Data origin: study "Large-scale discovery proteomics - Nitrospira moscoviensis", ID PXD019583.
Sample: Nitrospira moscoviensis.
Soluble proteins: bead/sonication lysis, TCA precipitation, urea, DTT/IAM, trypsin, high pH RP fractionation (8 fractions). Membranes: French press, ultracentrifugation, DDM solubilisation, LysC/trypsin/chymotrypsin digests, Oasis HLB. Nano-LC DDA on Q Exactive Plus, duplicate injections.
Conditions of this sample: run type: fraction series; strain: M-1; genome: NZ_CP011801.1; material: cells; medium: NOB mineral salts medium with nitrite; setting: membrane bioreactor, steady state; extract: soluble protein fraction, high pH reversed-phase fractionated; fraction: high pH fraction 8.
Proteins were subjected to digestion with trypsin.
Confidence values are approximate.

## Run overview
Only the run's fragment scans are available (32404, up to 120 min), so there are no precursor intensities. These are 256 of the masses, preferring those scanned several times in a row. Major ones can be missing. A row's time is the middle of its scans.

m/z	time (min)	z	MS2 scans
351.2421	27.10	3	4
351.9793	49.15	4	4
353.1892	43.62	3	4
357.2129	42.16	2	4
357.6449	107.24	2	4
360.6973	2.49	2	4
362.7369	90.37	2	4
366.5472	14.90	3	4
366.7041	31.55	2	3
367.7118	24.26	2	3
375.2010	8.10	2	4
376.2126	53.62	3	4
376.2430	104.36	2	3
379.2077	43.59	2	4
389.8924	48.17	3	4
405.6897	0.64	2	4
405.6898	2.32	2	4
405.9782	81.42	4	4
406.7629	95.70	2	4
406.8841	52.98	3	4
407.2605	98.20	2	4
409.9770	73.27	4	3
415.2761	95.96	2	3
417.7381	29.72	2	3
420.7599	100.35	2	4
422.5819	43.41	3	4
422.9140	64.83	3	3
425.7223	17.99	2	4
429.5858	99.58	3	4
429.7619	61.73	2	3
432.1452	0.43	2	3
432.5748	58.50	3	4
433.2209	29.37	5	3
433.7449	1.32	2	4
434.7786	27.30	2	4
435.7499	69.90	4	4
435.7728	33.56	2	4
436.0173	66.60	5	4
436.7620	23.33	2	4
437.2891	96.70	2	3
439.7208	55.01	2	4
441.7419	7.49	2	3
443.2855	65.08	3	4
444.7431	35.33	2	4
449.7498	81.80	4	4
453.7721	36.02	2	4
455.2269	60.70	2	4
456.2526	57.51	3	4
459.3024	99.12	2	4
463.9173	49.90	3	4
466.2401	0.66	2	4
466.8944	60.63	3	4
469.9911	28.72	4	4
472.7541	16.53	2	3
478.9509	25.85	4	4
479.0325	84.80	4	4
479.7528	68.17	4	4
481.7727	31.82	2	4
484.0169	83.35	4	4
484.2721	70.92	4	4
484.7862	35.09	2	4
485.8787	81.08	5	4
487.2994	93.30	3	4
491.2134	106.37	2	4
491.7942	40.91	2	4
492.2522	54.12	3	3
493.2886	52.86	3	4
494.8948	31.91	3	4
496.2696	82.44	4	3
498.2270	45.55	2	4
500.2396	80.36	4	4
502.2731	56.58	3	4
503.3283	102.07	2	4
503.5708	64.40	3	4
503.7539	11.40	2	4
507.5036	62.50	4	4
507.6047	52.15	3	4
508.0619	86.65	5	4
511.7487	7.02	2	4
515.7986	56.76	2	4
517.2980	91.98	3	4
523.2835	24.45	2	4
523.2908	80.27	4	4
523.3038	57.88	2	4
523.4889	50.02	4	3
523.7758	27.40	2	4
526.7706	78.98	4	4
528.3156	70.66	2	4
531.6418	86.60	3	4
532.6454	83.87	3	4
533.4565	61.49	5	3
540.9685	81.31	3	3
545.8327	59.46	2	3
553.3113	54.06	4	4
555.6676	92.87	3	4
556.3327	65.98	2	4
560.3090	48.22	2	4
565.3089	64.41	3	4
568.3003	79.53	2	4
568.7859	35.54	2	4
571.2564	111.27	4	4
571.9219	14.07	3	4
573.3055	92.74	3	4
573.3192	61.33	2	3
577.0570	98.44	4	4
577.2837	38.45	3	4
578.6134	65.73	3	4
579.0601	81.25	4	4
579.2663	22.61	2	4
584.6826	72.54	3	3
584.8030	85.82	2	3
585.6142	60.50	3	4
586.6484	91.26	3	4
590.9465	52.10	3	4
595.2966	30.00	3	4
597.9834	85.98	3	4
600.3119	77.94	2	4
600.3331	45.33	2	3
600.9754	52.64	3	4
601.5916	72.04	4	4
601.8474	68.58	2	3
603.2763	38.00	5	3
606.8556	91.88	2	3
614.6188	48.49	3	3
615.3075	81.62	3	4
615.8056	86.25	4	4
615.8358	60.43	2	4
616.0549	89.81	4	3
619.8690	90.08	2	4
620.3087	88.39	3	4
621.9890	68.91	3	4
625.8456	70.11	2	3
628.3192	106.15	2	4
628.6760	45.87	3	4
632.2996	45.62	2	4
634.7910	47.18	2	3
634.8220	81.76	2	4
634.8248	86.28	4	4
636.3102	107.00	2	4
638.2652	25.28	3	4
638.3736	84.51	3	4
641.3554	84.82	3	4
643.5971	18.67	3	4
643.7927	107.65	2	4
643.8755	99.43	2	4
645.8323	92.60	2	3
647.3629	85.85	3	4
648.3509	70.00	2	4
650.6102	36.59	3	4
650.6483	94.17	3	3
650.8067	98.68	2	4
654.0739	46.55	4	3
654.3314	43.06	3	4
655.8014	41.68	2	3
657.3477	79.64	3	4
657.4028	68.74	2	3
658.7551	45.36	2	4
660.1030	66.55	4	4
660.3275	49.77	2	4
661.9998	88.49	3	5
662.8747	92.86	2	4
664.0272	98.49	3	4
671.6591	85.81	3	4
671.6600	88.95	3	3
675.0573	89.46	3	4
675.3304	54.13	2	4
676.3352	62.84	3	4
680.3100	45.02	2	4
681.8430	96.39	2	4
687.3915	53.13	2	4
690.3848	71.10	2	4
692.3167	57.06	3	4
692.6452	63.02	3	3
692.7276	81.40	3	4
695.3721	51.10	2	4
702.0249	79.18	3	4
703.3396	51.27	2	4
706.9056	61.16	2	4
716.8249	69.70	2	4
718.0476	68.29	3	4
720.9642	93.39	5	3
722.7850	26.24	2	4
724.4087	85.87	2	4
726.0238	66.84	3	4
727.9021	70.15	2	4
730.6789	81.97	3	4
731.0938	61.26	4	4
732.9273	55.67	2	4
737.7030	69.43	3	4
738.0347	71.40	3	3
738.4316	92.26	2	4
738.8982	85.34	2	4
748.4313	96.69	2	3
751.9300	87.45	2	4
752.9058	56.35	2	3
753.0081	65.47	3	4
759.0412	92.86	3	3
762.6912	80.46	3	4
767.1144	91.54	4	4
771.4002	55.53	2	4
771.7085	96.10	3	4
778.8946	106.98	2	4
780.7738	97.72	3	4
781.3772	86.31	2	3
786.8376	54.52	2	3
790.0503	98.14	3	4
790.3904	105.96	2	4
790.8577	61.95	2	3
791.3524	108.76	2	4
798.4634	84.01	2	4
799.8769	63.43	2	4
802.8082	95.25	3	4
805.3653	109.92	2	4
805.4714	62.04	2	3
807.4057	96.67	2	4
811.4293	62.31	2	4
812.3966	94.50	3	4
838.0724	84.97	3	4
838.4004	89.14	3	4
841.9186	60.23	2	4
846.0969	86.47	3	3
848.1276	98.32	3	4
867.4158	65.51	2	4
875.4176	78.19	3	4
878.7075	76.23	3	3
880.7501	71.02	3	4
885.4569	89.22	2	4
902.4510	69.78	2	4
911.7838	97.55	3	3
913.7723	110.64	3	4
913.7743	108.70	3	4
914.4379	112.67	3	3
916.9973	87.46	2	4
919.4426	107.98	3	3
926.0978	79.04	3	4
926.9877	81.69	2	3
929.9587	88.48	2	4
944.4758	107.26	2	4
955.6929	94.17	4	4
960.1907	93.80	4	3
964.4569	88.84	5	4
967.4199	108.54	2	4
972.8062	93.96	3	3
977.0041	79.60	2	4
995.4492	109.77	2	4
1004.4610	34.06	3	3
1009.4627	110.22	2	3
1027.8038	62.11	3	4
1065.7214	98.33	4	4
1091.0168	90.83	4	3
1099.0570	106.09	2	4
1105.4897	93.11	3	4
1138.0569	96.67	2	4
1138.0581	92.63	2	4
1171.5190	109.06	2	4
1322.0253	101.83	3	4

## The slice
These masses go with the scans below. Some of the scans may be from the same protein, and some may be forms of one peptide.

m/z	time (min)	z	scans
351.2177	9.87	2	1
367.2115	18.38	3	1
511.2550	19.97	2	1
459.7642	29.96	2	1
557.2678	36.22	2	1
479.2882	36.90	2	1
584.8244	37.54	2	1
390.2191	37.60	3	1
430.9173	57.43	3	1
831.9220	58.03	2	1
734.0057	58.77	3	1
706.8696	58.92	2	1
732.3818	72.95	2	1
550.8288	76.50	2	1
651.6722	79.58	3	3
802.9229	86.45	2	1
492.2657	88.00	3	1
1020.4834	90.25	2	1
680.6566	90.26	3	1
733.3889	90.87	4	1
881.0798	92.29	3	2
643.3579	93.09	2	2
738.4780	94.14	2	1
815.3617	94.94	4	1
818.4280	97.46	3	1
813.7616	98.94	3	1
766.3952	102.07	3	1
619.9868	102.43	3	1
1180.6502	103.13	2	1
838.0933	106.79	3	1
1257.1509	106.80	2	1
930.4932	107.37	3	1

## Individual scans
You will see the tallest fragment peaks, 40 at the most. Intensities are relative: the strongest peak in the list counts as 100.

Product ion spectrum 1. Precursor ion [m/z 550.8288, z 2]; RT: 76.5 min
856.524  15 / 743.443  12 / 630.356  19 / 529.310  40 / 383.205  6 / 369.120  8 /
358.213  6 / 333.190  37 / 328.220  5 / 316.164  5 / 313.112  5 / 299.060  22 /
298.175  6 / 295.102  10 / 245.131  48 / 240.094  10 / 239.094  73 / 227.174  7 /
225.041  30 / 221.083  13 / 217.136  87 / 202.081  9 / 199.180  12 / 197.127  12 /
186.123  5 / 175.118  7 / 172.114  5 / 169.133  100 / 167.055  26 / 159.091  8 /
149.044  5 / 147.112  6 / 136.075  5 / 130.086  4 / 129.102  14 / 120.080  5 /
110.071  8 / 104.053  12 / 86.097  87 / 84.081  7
Ions assigned:
Imm-K-NH3 84.081
Imm-L/I 86.097
Imm-M 104.053
y1-H2O 129.102
y1-NH3 130.086
y1 147.112
Imm-W 159.091
internal-PV-CO 169.133
internal-PV 197.127
internal-LI-CO 199.180
a2 217.136
internal-LI 227.174
b2 245.131
internal-TPV 298.175
y2-NH3 316.164
internal-LIT 328.220
y2 333.190
b3 358.213
internal-PVW 383.205
y4 529.310
y5 630.356
y6 743.443
y7 856.524
Proposed peptide: LMLITPVWK (confidence 0.99)

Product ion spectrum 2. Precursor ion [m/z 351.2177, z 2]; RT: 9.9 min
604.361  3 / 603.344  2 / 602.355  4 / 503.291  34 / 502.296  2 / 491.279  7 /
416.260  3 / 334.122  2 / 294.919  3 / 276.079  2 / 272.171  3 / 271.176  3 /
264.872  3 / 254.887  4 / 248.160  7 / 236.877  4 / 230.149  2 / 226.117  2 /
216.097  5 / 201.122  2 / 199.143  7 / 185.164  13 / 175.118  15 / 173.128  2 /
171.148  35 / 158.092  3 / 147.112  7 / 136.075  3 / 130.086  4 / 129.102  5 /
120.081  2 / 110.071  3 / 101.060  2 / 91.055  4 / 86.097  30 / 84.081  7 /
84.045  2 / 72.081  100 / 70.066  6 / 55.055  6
Ions assigned:
Imm-V 72.081
Imm-L/I 86.097
y1-NH3 158.092
a2 171.148
y1 175.118
b2 199.143
internal-SGA 216.097
y2-NH3 271.176
y4 416.260
y5 503.291
y6 602.355
Proposed peptide: VVSGALR (confidence 0.99)

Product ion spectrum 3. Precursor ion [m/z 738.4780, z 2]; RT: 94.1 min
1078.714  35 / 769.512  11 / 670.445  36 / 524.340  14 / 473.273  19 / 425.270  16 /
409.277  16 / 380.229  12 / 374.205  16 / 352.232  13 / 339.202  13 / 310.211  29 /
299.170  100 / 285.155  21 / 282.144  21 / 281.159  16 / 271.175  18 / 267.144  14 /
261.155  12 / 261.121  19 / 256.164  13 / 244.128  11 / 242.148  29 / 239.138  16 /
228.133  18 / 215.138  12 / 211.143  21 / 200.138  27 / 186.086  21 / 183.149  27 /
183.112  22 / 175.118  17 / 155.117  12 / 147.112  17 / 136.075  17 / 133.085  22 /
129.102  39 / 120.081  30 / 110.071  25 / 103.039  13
Ions assigned:
y1-H2O 129.102
y1 147.112
b2 186.086
a3 271.175
b3-H2O 281.159
b3-NH3 282.144
b3 299.170
internal-LVP 310.211
b4-H2O 380.229
internal-VPLV 409.277
internal-PLTL 425.270
internal-PLTLV 524.340
y6 670.445
y7 769.512
y10 1078.714
Proposed peptide: QGLVPLVVPLTLVK (confidence 0.90)

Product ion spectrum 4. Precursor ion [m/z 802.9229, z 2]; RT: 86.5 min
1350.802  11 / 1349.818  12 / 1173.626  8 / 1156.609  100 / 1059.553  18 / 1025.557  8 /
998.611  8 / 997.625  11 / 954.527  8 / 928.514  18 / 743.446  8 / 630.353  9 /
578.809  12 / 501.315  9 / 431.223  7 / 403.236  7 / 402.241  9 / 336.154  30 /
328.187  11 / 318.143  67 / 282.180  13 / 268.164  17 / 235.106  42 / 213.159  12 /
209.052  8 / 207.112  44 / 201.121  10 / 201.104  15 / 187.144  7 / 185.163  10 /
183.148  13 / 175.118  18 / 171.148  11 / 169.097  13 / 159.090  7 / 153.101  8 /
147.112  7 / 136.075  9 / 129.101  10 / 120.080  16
Ions assigned:
Imm-F 120.080
y1 175.118
a2 207.112
b2 235.106
b3-H2O 318.143
b3 336.154
y4 402.241
b4-H2O 431.223
y5 501.315
y11 2+ 578.809
y6 630.353
y7 743.446
y9 928.514
y10 1059.553
y11 1156.609
Proposed peptide: SFTLPMGQLEVGGLR (confidence 0.99)

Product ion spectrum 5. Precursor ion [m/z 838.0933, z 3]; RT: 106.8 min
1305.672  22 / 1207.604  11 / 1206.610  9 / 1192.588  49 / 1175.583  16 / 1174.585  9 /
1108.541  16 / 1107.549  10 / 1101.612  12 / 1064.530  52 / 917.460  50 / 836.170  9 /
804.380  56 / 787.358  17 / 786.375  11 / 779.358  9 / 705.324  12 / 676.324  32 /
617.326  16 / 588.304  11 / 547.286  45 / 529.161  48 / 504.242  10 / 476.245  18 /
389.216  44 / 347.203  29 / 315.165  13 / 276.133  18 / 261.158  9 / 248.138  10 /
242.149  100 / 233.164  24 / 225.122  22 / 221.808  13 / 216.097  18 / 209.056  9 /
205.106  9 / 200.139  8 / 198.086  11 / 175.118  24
Ions assigned:
y1 175.118
internal-QS-H2O 198.086
internal-QS 216.097
b2-NH3 225.122
internal-FI-CO 233.164
b2 242.149
internal-QF-CO 248.138
internal-FI 261.158
internal-QF 276.133
internal-SQV 315.165
y3 347.203
b3 389.216
y4 476.245
internal-QFID 504.242
y5 547.286
b5 617.326
y6 676.324
y7-H2O 786.375
y7-NH3 787.358
y7 804.380
y8 917.460
y9 1064.530
b9 1107.549
y10-H2O 1174.585
y10-H2O isotope 1175.583
y10 1192.588
b10 1206.610
b10 isotope 1207.604
y11 1305.672
Proposed peptide: LQFIDFQSQVIQFIQEAETAR picked at isotope +1 (confidence 0.50); or LQFIDFQSQ[+0.9840]VIQFIQEAETAR (confidence 0.20); or LQFIDFQ[+0.9840]SQVIQFIQEAETAR (confidence 0.20)
Either deamidation, or the instrument picked a heavier isotope.

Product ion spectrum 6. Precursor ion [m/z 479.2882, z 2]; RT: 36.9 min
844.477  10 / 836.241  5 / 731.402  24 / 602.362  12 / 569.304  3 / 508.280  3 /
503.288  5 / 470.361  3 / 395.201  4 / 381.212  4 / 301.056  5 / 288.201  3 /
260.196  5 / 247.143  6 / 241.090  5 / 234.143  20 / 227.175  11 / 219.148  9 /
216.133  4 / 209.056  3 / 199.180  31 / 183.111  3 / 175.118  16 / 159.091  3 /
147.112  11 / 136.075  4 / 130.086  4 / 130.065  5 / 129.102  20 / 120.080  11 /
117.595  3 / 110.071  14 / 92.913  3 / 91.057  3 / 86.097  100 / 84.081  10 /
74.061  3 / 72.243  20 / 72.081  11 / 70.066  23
Ions assigned:
Imm-V 72.081
Imm-T 74.061
Imm-L/I 86.097
y1 175.118
a2 199.180
b2 227.175
y2 288.201
y4 503.288
y5 602.362
y6 731.402
y7 844.477
Proposed peptide: ILEVNTIR (confidence 0.99)

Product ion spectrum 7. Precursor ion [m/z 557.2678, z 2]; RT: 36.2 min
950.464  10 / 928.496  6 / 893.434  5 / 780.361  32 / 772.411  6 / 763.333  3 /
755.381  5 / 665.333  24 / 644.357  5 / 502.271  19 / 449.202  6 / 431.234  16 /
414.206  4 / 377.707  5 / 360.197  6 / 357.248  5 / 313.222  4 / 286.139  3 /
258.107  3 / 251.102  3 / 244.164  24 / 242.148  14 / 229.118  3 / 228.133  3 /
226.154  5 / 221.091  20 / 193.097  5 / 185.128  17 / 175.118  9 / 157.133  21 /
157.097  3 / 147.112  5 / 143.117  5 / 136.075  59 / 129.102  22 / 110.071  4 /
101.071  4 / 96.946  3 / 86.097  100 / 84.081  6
Ions assigned:
Imm-L/I 86.097
Imm-Q 101.071
Imm-Y 136.075
y1 175.118
a2 193.097
b2 221.091
internal-ID 229.118
internal-GID 286.139
y3 360.197
y4-NH3 414.206
y4 431.234
b4 449.202
y5 502.271
y6 665.333
y7-NH3 763.333
y7 780.361
y9 950.464
Proposed peptide: YGIDYAAGQR (confidence 0.99)

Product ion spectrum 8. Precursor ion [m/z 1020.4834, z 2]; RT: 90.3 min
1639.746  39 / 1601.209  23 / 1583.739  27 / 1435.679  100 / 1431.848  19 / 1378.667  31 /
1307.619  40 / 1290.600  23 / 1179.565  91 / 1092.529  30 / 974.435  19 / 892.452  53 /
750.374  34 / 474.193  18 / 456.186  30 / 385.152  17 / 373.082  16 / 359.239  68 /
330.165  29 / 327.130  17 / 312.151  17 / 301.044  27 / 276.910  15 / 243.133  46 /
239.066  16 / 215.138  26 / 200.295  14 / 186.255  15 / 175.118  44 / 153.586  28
Ions assigned:
y1 175.118
a2 215.138
b2 243.133
b3-H2O 312.151
b3 330.165
y3 359.239
y6 750.374
y8 892.452
y10 1092.529
y11 1179.565
b14 1290.600
y12 1307.619
y13 1378.667
y14 1435.679
y16 1639.746
Proposed peptide: IESAGFGAQSAEAAFEDAIR (confidence 0.99)

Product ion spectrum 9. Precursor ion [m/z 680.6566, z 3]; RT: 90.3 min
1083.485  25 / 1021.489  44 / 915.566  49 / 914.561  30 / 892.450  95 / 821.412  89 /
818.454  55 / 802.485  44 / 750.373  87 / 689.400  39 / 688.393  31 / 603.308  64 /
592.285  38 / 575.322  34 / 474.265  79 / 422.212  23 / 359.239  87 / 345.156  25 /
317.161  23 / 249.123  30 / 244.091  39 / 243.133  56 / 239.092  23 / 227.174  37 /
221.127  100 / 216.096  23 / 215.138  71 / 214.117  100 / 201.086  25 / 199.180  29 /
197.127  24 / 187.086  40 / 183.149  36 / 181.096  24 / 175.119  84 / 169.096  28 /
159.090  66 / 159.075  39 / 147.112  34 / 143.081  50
The same neutral mass as scan 8, in a different charge state and at about the same time. Recurring here: scan 8's b2, y1, y3, y6 and y8.
Ions assigned:
y1 175.119
a2 215.138
internal-SAG 216.096
b2 243.133
y3 359.239
y4 474.265
y5 603.308
y6 750.373
y7 821.412
y8 892.450
y9 1021.489
Proposed peptide: IESAGFGAQSAEAAFEDAIR (confidence 0.90)
Probably mixed in: AAAMVLIITGNVGK, 2+, precursor 679.39. Ions: b2 143.081, y1 147.112, b3 214.117, b4 345.156, y7 688.393, y9 914.561

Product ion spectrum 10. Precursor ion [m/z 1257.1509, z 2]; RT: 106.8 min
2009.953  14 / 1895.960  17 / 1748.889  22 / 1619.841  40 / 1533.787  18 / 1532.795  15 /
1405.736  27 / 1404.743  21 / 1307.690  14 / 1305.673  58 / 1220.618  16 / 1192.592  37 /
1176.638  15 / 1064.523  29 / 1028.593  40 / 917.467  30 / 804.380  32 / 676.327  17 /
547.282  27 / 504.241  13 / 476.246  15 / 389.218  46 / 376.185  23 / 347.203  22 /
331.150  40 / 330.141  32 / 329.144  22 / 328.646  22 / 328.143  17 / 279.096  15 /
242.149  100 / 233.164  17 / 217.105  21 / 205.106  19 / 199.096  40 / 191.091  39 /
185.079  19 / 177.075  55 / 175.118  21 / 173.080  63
Ions assigned:
y1 175.118
b2 242.149
internal-QEA 329.144
y3 347.203
internal-FID 376.185
b3 389.218
y4 476.246
internal-QFID 504.241
y5 547.282
y6 676.327
y7 804.380
y8 917.467
y9 1064.523
y10 1192.592
y11 1305.673
y12 1404.743
y12 isotope 1405.736
y13 1532.795
y13 isotope 1533.787
y14 1619.841
Proposed peptide: LQFIDFQSQVIQFIQEAETAR picked at isotope +2 (confidence 0.85); or LQFIDFQ[+0.9840]SQVIQFIQEAETAR picked at isotope +1 (confidence 0.15)
Either deamidation, or the instrument picked a heavier isotope.

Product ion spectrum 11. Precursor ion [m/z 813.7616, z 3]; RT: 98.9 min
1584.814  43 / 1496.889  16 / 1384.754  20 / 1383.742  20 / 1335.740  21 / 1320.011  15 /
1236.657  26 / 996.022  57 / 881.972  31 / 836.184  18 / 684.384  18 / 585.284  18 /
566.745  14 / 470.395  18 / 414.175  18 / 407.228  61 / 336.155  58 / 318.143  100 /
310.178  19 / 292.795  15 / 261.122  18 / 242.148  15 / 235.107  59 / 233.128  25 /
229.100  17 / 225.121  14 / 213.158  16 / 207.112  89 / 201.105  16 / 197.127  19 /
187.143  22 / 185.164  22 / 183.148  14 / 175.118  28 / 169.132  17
Compared with scan 4, the neutral mass is about 834.43 Da heavier. The peaks in common include scan 4's b2 and b3. Moved by the same mass, divided by the ion's charge: that scan's y5 to 1335.740 (y12 here), y11 2+ to 996.022 (y18 2+ here).
Ions assigned:
internal-PM-CO 201.105
a2 207.112
internal-PM 229.100
internal-PY-CO 233.128
b2 235.107
internal-QL 242.148
internal-PY 261.122
y2 310.178
b3-H2O 318.143
b3 336.155
y3 407.228
y16 2+ 881.972
y18 2+ 996.022
y12 1335.740
Proposed peptide: SFTLPMGQLEVGGLRVEFAPYK (confidence 0.90)

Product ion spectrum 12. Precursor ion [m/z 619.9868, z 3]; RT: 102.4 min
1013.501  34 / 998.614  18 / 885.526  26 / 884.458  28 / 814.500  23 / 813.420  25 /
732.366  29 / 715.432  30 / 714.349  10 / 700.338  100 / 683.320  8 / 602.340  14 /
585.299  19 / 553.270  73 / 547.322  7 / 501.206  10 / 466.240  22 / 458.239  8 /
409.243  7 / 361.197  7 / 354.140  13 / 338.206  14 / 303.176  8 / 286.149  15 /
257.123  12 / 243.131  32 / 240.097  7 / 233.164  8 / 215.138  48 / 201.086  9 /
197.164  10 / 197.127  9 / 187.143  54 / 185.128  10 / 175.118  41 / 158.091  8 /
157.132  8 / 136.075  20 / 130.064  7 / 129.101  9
Ions assigned:
Imm-Y 136.075
internal-AL-CO 157.132
y1-NH3 158.091
y1 175.118
internal-AL 185.128
a2 187.143
b2-H2O 197.127
internal-EA 201.086
b2 215.138
internal-IE 243.131
internal-QQ 257.123
y2-NH3 286.149
y2 303.176
y3 466.240
y4 553.270
b5 585.299
y5 700.338
b6-H2O 714.349
b6 732.366
y6 813.420
y7 884.458
y8 1013.501
Proposed peptide: TIQQNFIEALFSYQR (confidence 0.99)

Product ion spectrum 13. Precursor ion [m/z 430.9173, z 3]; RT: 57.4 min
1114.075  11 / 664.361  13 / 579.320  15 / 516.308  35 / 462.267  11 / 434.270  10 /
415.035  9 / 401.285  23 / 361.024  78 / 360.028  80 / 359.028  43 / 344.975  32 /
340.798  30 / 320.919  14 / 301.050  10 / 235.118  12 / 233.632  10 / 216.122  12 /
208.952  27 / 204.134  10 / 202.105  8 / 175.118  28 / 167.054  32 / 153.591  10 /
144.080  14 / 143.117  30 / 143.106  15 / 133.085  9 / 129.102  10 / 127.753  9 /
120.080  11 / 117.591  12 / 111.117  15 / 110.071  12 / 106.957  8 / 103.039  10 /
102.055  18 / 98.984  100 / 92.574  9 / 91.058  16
Ions assigned:
Imm-E 102.055
y1 175.118
y3 401.285
b4 462.267
y4 516.308
Proposed peptide: KGYIAEIDLIR (confidence 0.90)

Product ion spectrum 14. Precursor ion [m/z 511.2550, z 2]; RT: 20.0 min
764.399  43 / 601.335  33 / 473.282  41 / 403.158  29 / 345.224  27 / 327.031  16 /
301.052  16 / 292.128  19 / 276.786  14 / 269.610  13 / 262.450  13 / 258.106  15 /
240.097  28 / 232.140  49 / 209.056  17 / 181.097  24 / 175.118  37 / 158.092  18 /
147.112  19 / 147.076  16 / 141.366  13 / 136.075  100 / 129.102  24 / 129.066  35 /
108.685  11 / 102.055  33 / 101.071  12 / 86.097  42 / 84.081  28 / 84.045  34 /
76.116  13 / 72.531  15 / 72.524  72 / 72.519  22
Ions assigned:
Imm-E-H2O 84.045
Imm-L/I 86.097
Imm-Q 101.071
a1 102.055
Imm-Y 136.075
y1-NH3 158.092
y1 175.118
y2 232.140
b2-H2O 240.097
b2 258.106
internal-QY 292.128
y3 345.224
b3-H2O 403.158
y4 473.282
y5 601.335
y6 764.399
Proposed peptide: EQYQQLGR (confidence 0.99)

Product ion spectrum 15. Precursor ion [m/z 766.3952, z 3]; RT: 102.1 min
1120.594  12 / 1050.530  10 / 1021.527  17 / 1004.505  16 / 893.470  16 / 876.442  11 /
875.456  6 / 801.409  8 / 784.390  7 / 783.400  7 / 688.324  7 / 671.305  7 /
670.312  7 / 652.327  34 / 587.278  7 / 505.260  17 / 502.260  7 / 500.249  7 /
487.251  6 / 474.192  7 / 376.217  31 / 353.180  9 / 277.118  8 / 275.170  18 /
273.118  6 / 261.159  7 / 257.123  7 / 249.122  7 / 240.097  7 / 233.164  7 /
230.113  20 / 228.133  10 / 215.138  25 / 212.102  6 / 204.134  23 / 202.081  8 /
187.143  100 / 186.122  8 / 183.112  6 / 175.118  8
Ions assigned:
y2-H2O 186.122
a2 187.143
internal-SN 202.081
y2 204.134
internal-TQ-H2O 212.102
b2 215.138
internal-QV 228.133
internal-TQ 230.113
internal-LF-CO 233.164
internal-FT 249.122
internal-QQ 257.123
internal-LF 261.159
internal-SGQ 273.118
y3 275.170
internal-FE 277.118
y4 376.217
y5-H2O 487.251
y9-H2O 2+ 502.260
y5 505.260
y6 652.327
b7-H2O 670.312
b7 688.324
b8-H2O 783.400
b8 801.409
y8-H2O 875.456
y8-NH3 876.442
y8 893.470
y9-NH3 1004.505
y9 1021.527
y10 1120.594
Proposed peptide: TISNSGQLFTQVQQLFETAGK (confidence 0.99)

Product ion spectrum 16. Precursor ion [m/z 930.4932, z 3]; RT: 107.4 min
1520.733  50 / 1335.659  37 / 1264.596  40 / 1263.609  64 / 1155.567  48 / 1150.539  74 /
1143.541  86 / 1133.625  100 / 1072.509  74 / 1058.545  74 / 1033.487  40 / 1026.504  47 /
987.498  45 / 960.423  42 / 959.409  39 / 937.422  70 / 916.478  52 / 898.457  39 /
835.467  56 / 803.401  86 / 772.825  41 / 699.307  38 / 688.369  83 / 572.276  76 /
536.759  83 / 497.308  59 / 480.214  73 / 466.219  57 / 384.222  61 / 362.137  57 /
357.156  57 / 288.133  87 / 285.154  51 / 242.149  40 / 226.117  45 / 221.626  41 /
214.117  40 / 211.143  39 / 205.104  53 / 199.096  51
Ions assigned:
b2 242.149
y7 835.467
y11 1133.625
Proposed peptide: LQWDMPSLSLLGQSVGAAVALEYALR picked at isotope +1 (confidence 0.45)

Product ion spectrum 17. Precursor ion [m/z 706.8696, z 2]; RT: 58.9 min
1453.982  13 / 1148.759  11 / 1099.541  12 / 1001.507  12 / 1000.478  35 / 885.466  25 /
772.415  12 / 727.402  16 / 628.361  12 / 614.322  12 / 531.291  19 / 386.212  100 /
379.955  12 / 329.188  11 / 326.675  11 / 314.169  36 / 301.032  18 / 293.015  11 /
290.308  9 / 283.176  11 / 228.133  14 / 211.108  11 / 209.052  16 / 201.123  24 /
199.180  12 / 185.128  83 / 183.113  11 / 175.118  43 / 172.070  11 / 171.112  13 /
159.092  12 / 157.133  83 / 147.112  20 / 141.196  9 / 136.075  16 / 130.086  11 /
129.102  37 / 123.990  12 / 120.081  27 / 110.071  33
Ions assigned:
a2 157.133
y1 175.118
b2 185.128
b3 314.169
y3 329.188
y4 386.212
y6 614.322
y7 727.402
y9 885.466
Proposed peptide: AIEVDGTLIDGPGR (confidence 0.99)

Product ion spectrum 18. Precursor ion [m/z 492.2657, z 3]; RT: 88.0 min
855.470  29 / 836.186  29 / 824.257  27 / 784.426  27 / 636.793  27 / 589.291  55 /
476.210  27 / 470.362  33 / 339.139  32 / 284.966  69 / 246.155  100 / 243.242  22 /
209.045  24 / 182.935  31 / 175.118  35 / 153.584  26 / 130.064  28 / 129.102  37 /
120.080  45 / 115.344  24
Ions assigned:
Imm-F 120.080
y1 175.118
y2 246.155
y4 476.210
y5 589.291
Proposed peptide: LVEAFLGGVLDDAR (confidence 0.90)

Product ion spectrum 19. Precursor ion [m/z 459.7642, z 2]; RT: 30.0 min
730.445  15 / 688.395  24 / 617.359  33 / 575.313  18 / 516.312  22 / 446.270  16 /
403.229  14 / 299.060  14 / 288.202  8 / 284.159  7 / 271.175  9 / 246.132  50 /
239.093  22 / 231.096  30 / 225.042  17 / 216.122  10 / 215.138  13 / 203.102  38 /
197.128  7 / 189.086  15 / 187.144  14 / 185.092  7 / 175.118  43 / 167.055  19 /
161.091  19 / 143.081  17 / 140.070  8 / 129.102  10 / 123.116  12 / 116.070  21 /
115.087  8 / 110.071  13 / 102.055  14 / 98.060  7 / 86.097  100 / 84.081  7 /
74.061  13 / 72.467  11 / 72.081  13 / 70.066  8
Ions assigned:
Imm-V 72.081
Imm-T 74.061
Imm-L/I 86.097
Imm-E 102.055
a2 161.091
y1 175.118
b2 189.086
b3-H2O 284.159
y3 403.229
y5 617.359
y6 730.445
Proposed peptide: STLTIVER (confidence 0.99)

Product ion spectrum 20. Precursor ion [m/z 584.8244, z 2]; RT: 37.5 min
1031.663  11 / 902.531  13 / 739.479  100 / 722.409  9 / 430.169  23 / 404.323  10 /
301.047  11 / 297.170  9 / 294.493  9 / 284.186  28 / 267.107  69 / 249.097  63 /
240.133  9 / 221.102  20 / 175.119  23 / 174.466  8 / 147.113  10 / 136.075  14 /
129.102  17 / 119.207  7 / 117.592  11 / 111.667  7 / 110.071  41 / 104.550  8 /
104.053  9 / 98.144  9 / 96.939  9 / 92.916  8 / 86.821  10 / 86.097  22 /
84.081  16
Ions assigned:
Imm-L/I 86.097
Imm-H 110.071
Imm-Y 136.075
y1 175.119
internal-PAA 240.133
b2-H2O 249.097
b2 267.107
b3 430.169
y7 739.479
y8 902.531
Proposed peptide: EHYPAAVLIR (confidence 0.90)

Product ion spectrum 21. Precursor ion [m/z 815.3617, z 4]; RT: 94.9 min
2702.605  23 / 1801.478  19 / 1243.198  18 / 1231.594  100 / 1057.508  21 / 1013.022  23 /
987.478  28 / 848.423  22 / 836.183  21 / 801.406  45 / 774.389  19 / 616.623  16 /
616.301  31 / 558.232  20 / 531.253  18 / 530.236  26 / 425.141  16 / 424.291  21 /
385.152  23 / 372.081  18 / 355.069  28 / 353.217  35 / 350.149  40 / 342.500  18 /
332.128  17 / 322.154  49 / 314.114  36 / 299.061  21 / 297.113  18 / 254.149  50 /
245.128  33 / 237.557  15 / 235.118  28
Ions assigned:
a4 530.236
b4 558.232
y9 2+ 616.301
y7 987.478
y9 1231.594
Proposed peptide: [-17.0265]-QPYWFNPHSC[+57.0215]GYYDTKPFWFVENHR (confidence 0.60)

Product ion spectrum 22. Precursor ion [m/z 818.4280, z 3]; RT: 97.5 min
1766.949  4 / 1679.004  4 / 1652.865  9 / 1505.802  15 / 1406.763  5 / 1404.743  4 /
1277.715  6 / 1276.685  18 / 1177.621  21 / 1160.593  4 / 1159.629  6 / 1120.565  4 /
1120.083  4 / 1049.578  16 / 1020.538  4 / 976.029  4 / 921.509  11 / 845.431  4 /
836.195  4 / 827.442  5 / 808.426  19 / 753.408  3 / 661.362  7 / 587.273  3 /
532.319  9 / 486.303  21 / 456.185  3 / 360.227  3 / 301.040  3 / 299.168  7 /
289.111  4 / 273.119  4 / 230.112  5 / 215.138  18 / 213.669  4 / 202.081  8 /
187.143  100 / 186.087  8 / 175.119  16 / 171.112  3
Relative to scan 15, this peptide measures about 156.10 Da heavier. Recurring here: that scan's b2. Shifted by that mass: that scan's y4 to 532.319 (y5 here), y5 to 661.362 (y6 here), y6 to 808.426 (y7 here), y8 to 1049.578 (y9 here), y9 to 1177.621 (y10 here).
Ions assigned:
y1 175.119
internal-GQ 186.087
a2 187.143
internal-SN 202.081
b2 215.138
internal-TQ 230.112
internal-SGQ 273.119
internal-SNS 289.111
internal-GQL 299.168
y5 532.319
y6 661.362
y13 2+ 753.408
y7 808.426
y8 921.509
y17 2+ 976.029
y9 1049.578
y20 2+ 1120.083
y10-H2O 1159.629
y10-NH3 1160.593
y10 1177.621
y11 1276.685
y12 1404.743
y13 1505.802
y14 1652.865
Proposed peptide: TISNSGQLFTQVQQLFETAGKR (confidence 0.99)

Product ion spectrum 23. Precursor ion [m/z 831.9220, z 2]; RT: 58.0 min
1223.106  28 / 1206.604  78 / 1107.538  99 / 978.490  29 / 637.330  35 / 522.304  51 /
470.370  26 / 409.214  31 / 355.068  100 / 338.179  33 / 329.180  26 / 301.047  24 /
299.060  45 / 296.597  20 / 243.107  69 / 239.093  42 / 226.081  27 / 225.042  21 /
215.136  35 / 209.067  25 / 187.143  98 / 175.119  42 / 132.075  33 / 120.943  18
Ions assigned:
y1 175.119
a2 187.143
b2 215.136
internal-NQ 243.107
b3 329.180
y2 338.179
y3 409.214
y4 522.304
y5 637.330
y8 978.490
y9 1107.538
y10 1206.604
Proposed peptide: TLNQVENQVDIAYR (confidence 0.99)

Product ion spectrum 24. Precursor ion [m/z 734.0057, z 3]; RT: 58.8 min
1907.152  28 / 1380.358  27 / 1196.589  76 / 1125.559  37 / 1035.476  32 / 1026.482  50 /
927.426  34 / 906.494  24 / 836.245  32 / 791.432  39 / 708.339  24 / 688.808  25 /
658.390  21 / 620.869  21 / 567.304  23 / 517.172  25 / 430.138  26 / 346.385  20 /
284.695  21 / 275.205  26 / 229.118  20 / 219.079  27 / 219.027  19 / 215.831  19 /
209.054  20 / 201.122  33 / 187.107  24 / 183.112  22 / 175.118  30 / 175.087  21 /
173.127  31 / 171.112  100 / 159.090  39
Ions assigned:
b2 171.112
y2 275.205
internal-PDGC[+57.0215] 430.138
y4 567.304
y7 927.426
y8 1026.482
y9 1125.559
y10 1196.589
Proposed peptide: VAMSPDGC[+57.0215]SVAVVNDMYEKK (confidence 0.90)

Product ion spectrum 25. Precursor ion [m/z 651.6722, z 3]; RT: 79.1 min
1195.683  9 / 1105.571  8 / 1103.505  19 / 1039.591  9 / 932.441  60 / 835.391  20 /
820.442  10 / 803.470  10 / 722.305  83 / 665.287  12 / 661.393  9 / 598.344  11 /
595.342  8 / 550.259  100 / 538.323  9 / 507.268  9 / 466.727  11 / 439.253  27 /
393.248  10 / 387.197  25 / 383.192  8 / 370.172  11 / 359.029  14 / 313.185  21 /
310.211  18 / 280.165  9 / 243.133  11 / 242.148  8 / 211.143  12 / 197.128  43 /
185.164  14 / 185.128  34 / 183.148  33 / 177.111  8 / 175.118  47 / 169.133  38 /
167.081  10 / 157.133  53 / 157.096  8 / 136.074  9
Ions assigned: none made
Proposed peptide: unassigned

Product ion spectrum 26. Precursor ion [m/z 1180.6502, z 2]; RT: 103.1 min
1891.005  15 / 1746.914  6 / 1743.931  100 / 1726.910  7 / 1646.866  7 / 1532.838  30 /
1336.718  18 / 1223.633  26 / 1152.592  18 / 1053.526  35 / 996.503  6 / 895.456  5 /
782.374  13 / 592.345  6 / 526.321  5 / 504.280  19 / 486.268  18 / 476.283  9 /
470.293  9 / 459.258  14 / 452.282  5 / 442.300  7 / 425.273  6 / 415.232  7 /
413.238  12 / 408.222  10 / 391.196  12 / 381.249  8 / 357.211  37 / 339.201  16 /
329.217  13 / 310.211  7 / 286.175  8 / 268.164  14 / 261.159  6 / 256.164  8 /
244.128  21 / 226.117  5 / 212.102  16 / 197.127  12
Ions assigned:
b2-H2O 197.127
internal-PN 212.102
internal-TAA-H2O 226.117
internal-TAA 244.128
internal-AAL 256.164
internal-LF 261.159
b3-H2O 268.164
b3 286.175
internal-PVL 310.211
a4 329.217
b4-H2O 339.201
b4 357.211
internal-PVLA 381.249
internal-PNPV 408.222
a5 442.300
b5-H2O 452.282
b5 470.293
internal-PNPVLA 592.345
y7 782.374
y8 895.456
y9 996.503
y10 1053.526
y11 1152.592
y12 1223.633
y13 1336.718
y15 1532.838
y16 1646.866
y17-NH3 1726.910
y17 1743.931
y18 1891.005
Proposed peptide: ITAALFPNPVLAVGTISSFTQGR (confidence 0.99)

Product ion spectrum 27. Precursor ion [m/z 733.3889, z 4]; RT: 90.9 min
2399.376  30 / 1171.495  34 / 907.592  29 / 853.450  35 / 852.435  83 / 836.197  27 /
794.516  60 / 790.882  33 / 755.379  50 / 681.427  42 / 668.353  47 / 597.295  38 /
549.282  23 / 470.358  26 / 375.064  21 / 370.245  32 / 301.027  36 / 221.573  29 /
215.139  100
Ions assigned:
internal-LT 215.139
b4 370.245
y5 668.353
b7 681.427
y6 755.379
b8 794.516
y7 852.435
b9 907.592
Proposed peptide: KAGLPLTIIPGTGHFPYAENPSAFFQR picked at isotope +1 (confidence 0.90)

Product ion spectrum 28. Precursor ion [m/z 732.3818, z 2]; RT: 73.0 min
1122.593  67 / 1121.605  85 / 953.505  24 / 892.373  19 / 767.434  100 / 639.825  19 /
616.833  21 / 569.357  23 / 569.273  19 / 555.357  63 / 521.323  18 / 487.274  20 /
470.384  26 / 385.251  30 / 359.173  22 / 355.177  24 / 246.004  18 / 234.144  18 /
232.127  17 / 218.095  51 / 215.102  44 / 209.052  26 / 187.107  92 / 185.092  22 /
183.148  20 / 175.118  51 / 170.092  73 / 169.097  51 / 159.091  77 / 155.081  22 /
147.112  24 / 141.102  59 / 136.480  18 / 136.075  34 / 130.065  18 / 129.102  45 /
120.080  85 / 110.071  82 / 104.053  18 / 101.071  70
Ions assigned:
Imm-Q 101.071
Imm-W 159.091
y1 175.118
a2 187.107
b2 215.102
y3 385.251
y5 555.357
y11-NH3 2+ 616.833
y7 767.434
b8-NH3 892.373
y8 953.505
y10 1121.605
Proposed peptide: DVQPAWPDAVPLR (confidence 0.99)

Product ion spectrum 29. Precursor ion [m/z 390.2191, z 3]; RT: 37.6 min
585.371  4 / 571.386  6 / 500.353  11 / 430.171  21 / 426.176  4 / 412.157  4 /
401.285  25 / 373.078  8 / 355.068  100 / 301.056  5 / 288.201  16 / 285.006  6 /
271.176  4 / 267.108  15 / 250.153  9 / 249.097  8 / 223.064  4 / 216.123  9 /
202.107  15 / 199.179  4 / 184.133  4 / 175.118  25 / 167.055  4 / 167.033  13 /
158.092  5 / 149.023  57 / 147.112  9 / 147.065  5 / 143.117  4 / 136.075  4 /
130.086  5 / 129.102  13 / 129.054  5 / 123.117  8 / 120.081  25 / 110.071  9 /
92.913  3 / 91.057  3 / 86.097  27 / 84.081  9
Same neutral mass as scan 20, at another charge and at about the same time. Recurring here: that scan's b2, b3 and y1.
Ions assigned:
Imm-L/I 86.097
Imm-H 110.071
Imm-Y 136.075
y1-NH3 158.092
y1 175.118
b2-H2O 249.097
b2 267.108
y2-NH3 271.176
y2 288.201
y3 401.285
b3-H2O 412.157
b3 430.171
y4 500.353
y5 571.386
Proposed peptide: EHYPAAVLIR (confidence 0.99)

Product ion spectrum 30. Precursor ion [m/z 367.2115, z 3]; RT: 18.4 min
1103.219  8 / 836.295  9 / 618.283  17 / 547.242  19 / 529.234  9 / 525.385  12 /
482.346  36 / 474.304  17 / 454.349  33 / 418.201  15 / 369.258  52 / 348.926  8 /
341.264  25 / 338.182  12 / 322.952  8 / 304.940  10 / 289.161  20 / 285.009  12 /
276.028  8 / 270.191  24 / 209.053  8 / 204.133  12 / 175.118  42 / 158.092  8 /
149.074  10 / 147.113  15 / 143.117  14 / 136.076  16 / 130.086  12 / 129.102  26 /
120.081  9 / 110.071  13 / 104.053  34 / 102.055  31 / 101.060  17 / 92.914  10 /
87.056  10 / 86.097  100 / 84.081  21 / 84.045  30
Ions assigned:
Imm-E-H2O 84.045
Imm-L/I 86.097
Imm-N 87.056
Imm-E 102.055
y1-NH3 158.092
y1 175.118
b2 270.191
y2 289.161
a3 341.264
b3 369.258
y3 418.201
a4 454.349
b4 482.346
y4-H2O 529.234
y4 547.242
y5 618.283
Proposed peptide: RLVLAEENR (confidence 0.99)

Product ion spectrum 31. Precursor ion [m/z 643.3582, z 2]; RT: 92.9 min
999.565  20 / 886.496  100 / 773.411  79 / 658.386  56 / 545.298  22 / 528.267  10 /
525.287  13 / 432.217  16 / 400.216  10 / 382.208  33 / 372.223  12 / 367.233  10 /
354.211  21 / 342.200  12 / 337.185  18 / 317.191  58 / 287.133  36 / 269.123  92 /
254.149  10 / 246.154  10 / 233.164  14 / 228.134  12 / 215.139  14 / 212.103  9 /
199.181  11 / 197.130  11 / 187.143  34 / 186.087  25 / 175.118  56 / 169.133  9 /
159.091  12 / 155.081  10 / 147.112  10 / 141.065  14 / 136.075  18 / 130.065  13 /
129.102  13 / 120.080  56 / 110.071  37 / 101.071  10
Ions assigned:
y1 175.118
b3 186.087
internal-TI-CO 187.143
internal-TI 215.139
y2 246.154
b4-H2O 269.123
b4 287.133
y3 317.191
internal-ILD 342.200
a5 372.223
b5-H2O 382.208
b5 400.216
y4 432.217
y5 545.298
y6 658.386
y7 773.411
y8 886.496
Proposed peptide: GGATILDLLDAAR (confidence 0.99)

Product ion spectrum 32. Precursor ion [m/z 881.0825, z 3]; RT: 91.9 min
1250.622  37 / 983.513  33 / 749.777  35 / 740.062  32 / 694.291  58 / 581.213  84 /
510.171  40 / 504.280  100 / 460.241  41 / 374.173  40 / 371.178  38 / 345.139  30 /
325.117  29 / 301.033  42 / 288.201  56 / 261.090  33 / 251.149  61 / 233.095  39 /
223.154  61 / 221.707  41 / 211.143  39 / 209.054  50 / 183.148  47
Ions assigned: none made
Proposed peptide: unknown

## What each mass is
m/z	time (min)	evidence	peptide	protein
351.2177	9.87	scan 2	VVSGALR	Uncharacterized protein (A0A0K2G9G9)
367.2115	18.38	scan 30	RLVLAEENR	Putative Outer membrane protein TolC (A0A0K2GDZ7)
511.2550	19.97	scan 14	EQYQQLGR	DUF1722 domain-containing protein (A0A0K2G6M9)
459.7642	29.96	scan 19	STLTIVER	Putative Outer membrane protein TolC (A0A0K2GDZ7)
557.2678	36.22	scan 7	YGIDYAAGQR	Putative Outer membrane protein TolC (A0A0K2GDZ7)
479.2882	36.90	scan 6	ILEVNTIR	Putative Outer membrane protein TolC (A0A0K2GDZ7)
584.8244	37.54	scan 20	EHYPAAVLIR	Putative 3-methyladenine DNA glycosylase (A0A0K2G7S1)
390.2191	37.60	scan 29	EHYPAAVLIR	Putative 3-methyladenine DNA glycosylase (A0A0K2G7S1)
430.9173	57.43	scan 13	KGYIAEIDLIR	Putative Outer membrane protein TolC (A0A0K2GDZ7)
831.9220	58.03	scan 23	TLNQVENQVDIAYR	Putative Outer membrane protein TolC (A0A0K2GDZ7)
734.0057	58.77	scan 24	VAMSPDGC[+57.0215]SVAVVNDMYEKK	Uncharacterized protein (A0A0K2G9G9)
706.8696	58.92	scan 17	AIEVDGTLIDGPGR	Putative 3-methyladenine DNA glycosylase (A0A0K2G7S1)
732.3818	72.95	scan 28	DVQPAWPDAVPLR	Uncharacterized protein (A0A0K2G9G9)
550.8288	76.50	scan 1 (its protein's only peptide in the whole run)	LMLITPVWK	Putative Proline iminopeptidase (A0A0K2GFI6) (rests on one peptide)
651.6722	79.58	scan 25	unknown	-
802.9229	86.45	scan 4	SFTLPMGQLEVGGLR	Uncharacterized protein (A0A0K2G9G9)
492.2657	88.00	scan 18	LVEAFLGGVLDDAR	Putative Outer membrane protein TolC (A0A0K2GDZ7)
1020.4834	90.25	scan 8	IESAGFGAQSAEAAFEDAIR	Putative Outer membrane protein TolC (A0A0K2GDZ7)
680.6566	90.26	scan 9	IESAGFGAQSAEAAFEDAIR	Putative Outer membrane protein TolC (A0A0K2GDZ7)
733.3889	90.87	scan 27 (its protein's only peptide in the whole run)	KAGLPLTIIPGTGHFPYAENPSAFFQR picked at isotope +1	Putative Proline iminopeptidase (A0A0K2GFI6) (rests on one peptide)
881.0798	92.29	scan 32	unknown	-
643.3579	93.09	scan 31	GGATILDLLDAAR	Putative Outer membrane protein TolC (A0A0K2GDZ7)
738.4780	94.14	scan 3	QGLVPLVVPLTLVK	DUF1722 domain-containing protein (A0A0K2G6M9)
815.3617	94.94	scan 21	[-17.0265]-QPYWFNPHSC[+57.0215]GYYDTKPFWFVENHR (uncertain)	Uncharacterized protein (A0A0K2G9G9), if the peptide is right
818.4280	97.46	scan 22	TISNSGQLFTQVQQLFETAGKR	Putative Outer membrane protein TolC (A0A0K2GDZ7)
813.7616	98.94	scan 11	SFTLPMGQLEVGGLRVEFAPYK	Uncharacterized protein (A0A0K2G9G9)
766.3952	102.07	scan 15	TISNSGQLFTQVQQLFETAGK	Putative Outer membrane protein TolC (A0A0K2GDZ7)
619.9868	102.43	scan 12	TIQQNFIEALFSYQR	Putative Outer membrane protein TolC (A0A0K2GDZ7)
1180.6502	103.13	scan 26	ITAALFPNPVLAVGTISSFTQGR	Putative Outer membrane protein TolC (A0A0K2GDZ7)
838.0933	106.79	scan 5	LQFIDFQSQVIQFIQEAETAR picked at isotope +1 (uncertain)	Putative Outer membrane protein TolC (A0A0K2GDZ7)
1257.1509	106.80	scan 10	LQFIDFQSQVIQFIQEAETAR picked at isotope +2	Putative Outer membrane protein TolC (A0A0K2GDZ7)
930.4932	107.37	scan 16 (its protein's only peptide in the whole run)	LQWDMPSLSLLGQSVGAAVALEYALR picked at isotope +1 (only a guess)	Putative Proline iminopeptidase (A0A0K2GFI6), if the peptide is right (rests on one peptide)

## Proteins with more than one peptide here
- Scans 1 and 27: 2 peptides of Putative Proline iminopeptidase (NITMOv2_3217, A0A0K2GFI6). These scans cover residues 115-123 and 237-263 of its 278 residues. Scan 16 may belong here too.
- Scans 2, 4, 11, 24 and 28: 5 peptides of Uncharacterized protein (NITMOv2_1154, A0A0K2G9G9). These scans cover residues 206-227, 244-256, 320-326 and 328-347 of its 364 residues. Scan 21 may belong here too.
- Scans 3 and 14: 2 peptides of DUF1722 domain-containing protein (NITMOv2_0145, A0A0K2G6M9). These scans cover residues 210-217 and 283-296 of its 326 residues.
- Scans 5, 6, 7, 8, 9, 10, 12, 13, 15, 18, 19, 22, 23, 26, 30 and 31: 14 peptides of Putative Outer membrane protein TolC (NITMOv2_2412, A0A0K2GDZ7). These scans cover residues 73-127, 131-150, 169-177, 183-190, 193-203, 206-226, 350-363, 371-392, 397-409 and 413-427 of its 442 residues.
- Scans 17, 20 and 29: 2 peptides of Putative 3-methyladenine DNA glycosylase (NITMOv2_0567, A0A0K2G7S1). These scans cover residues 97-120 of its 188 residues.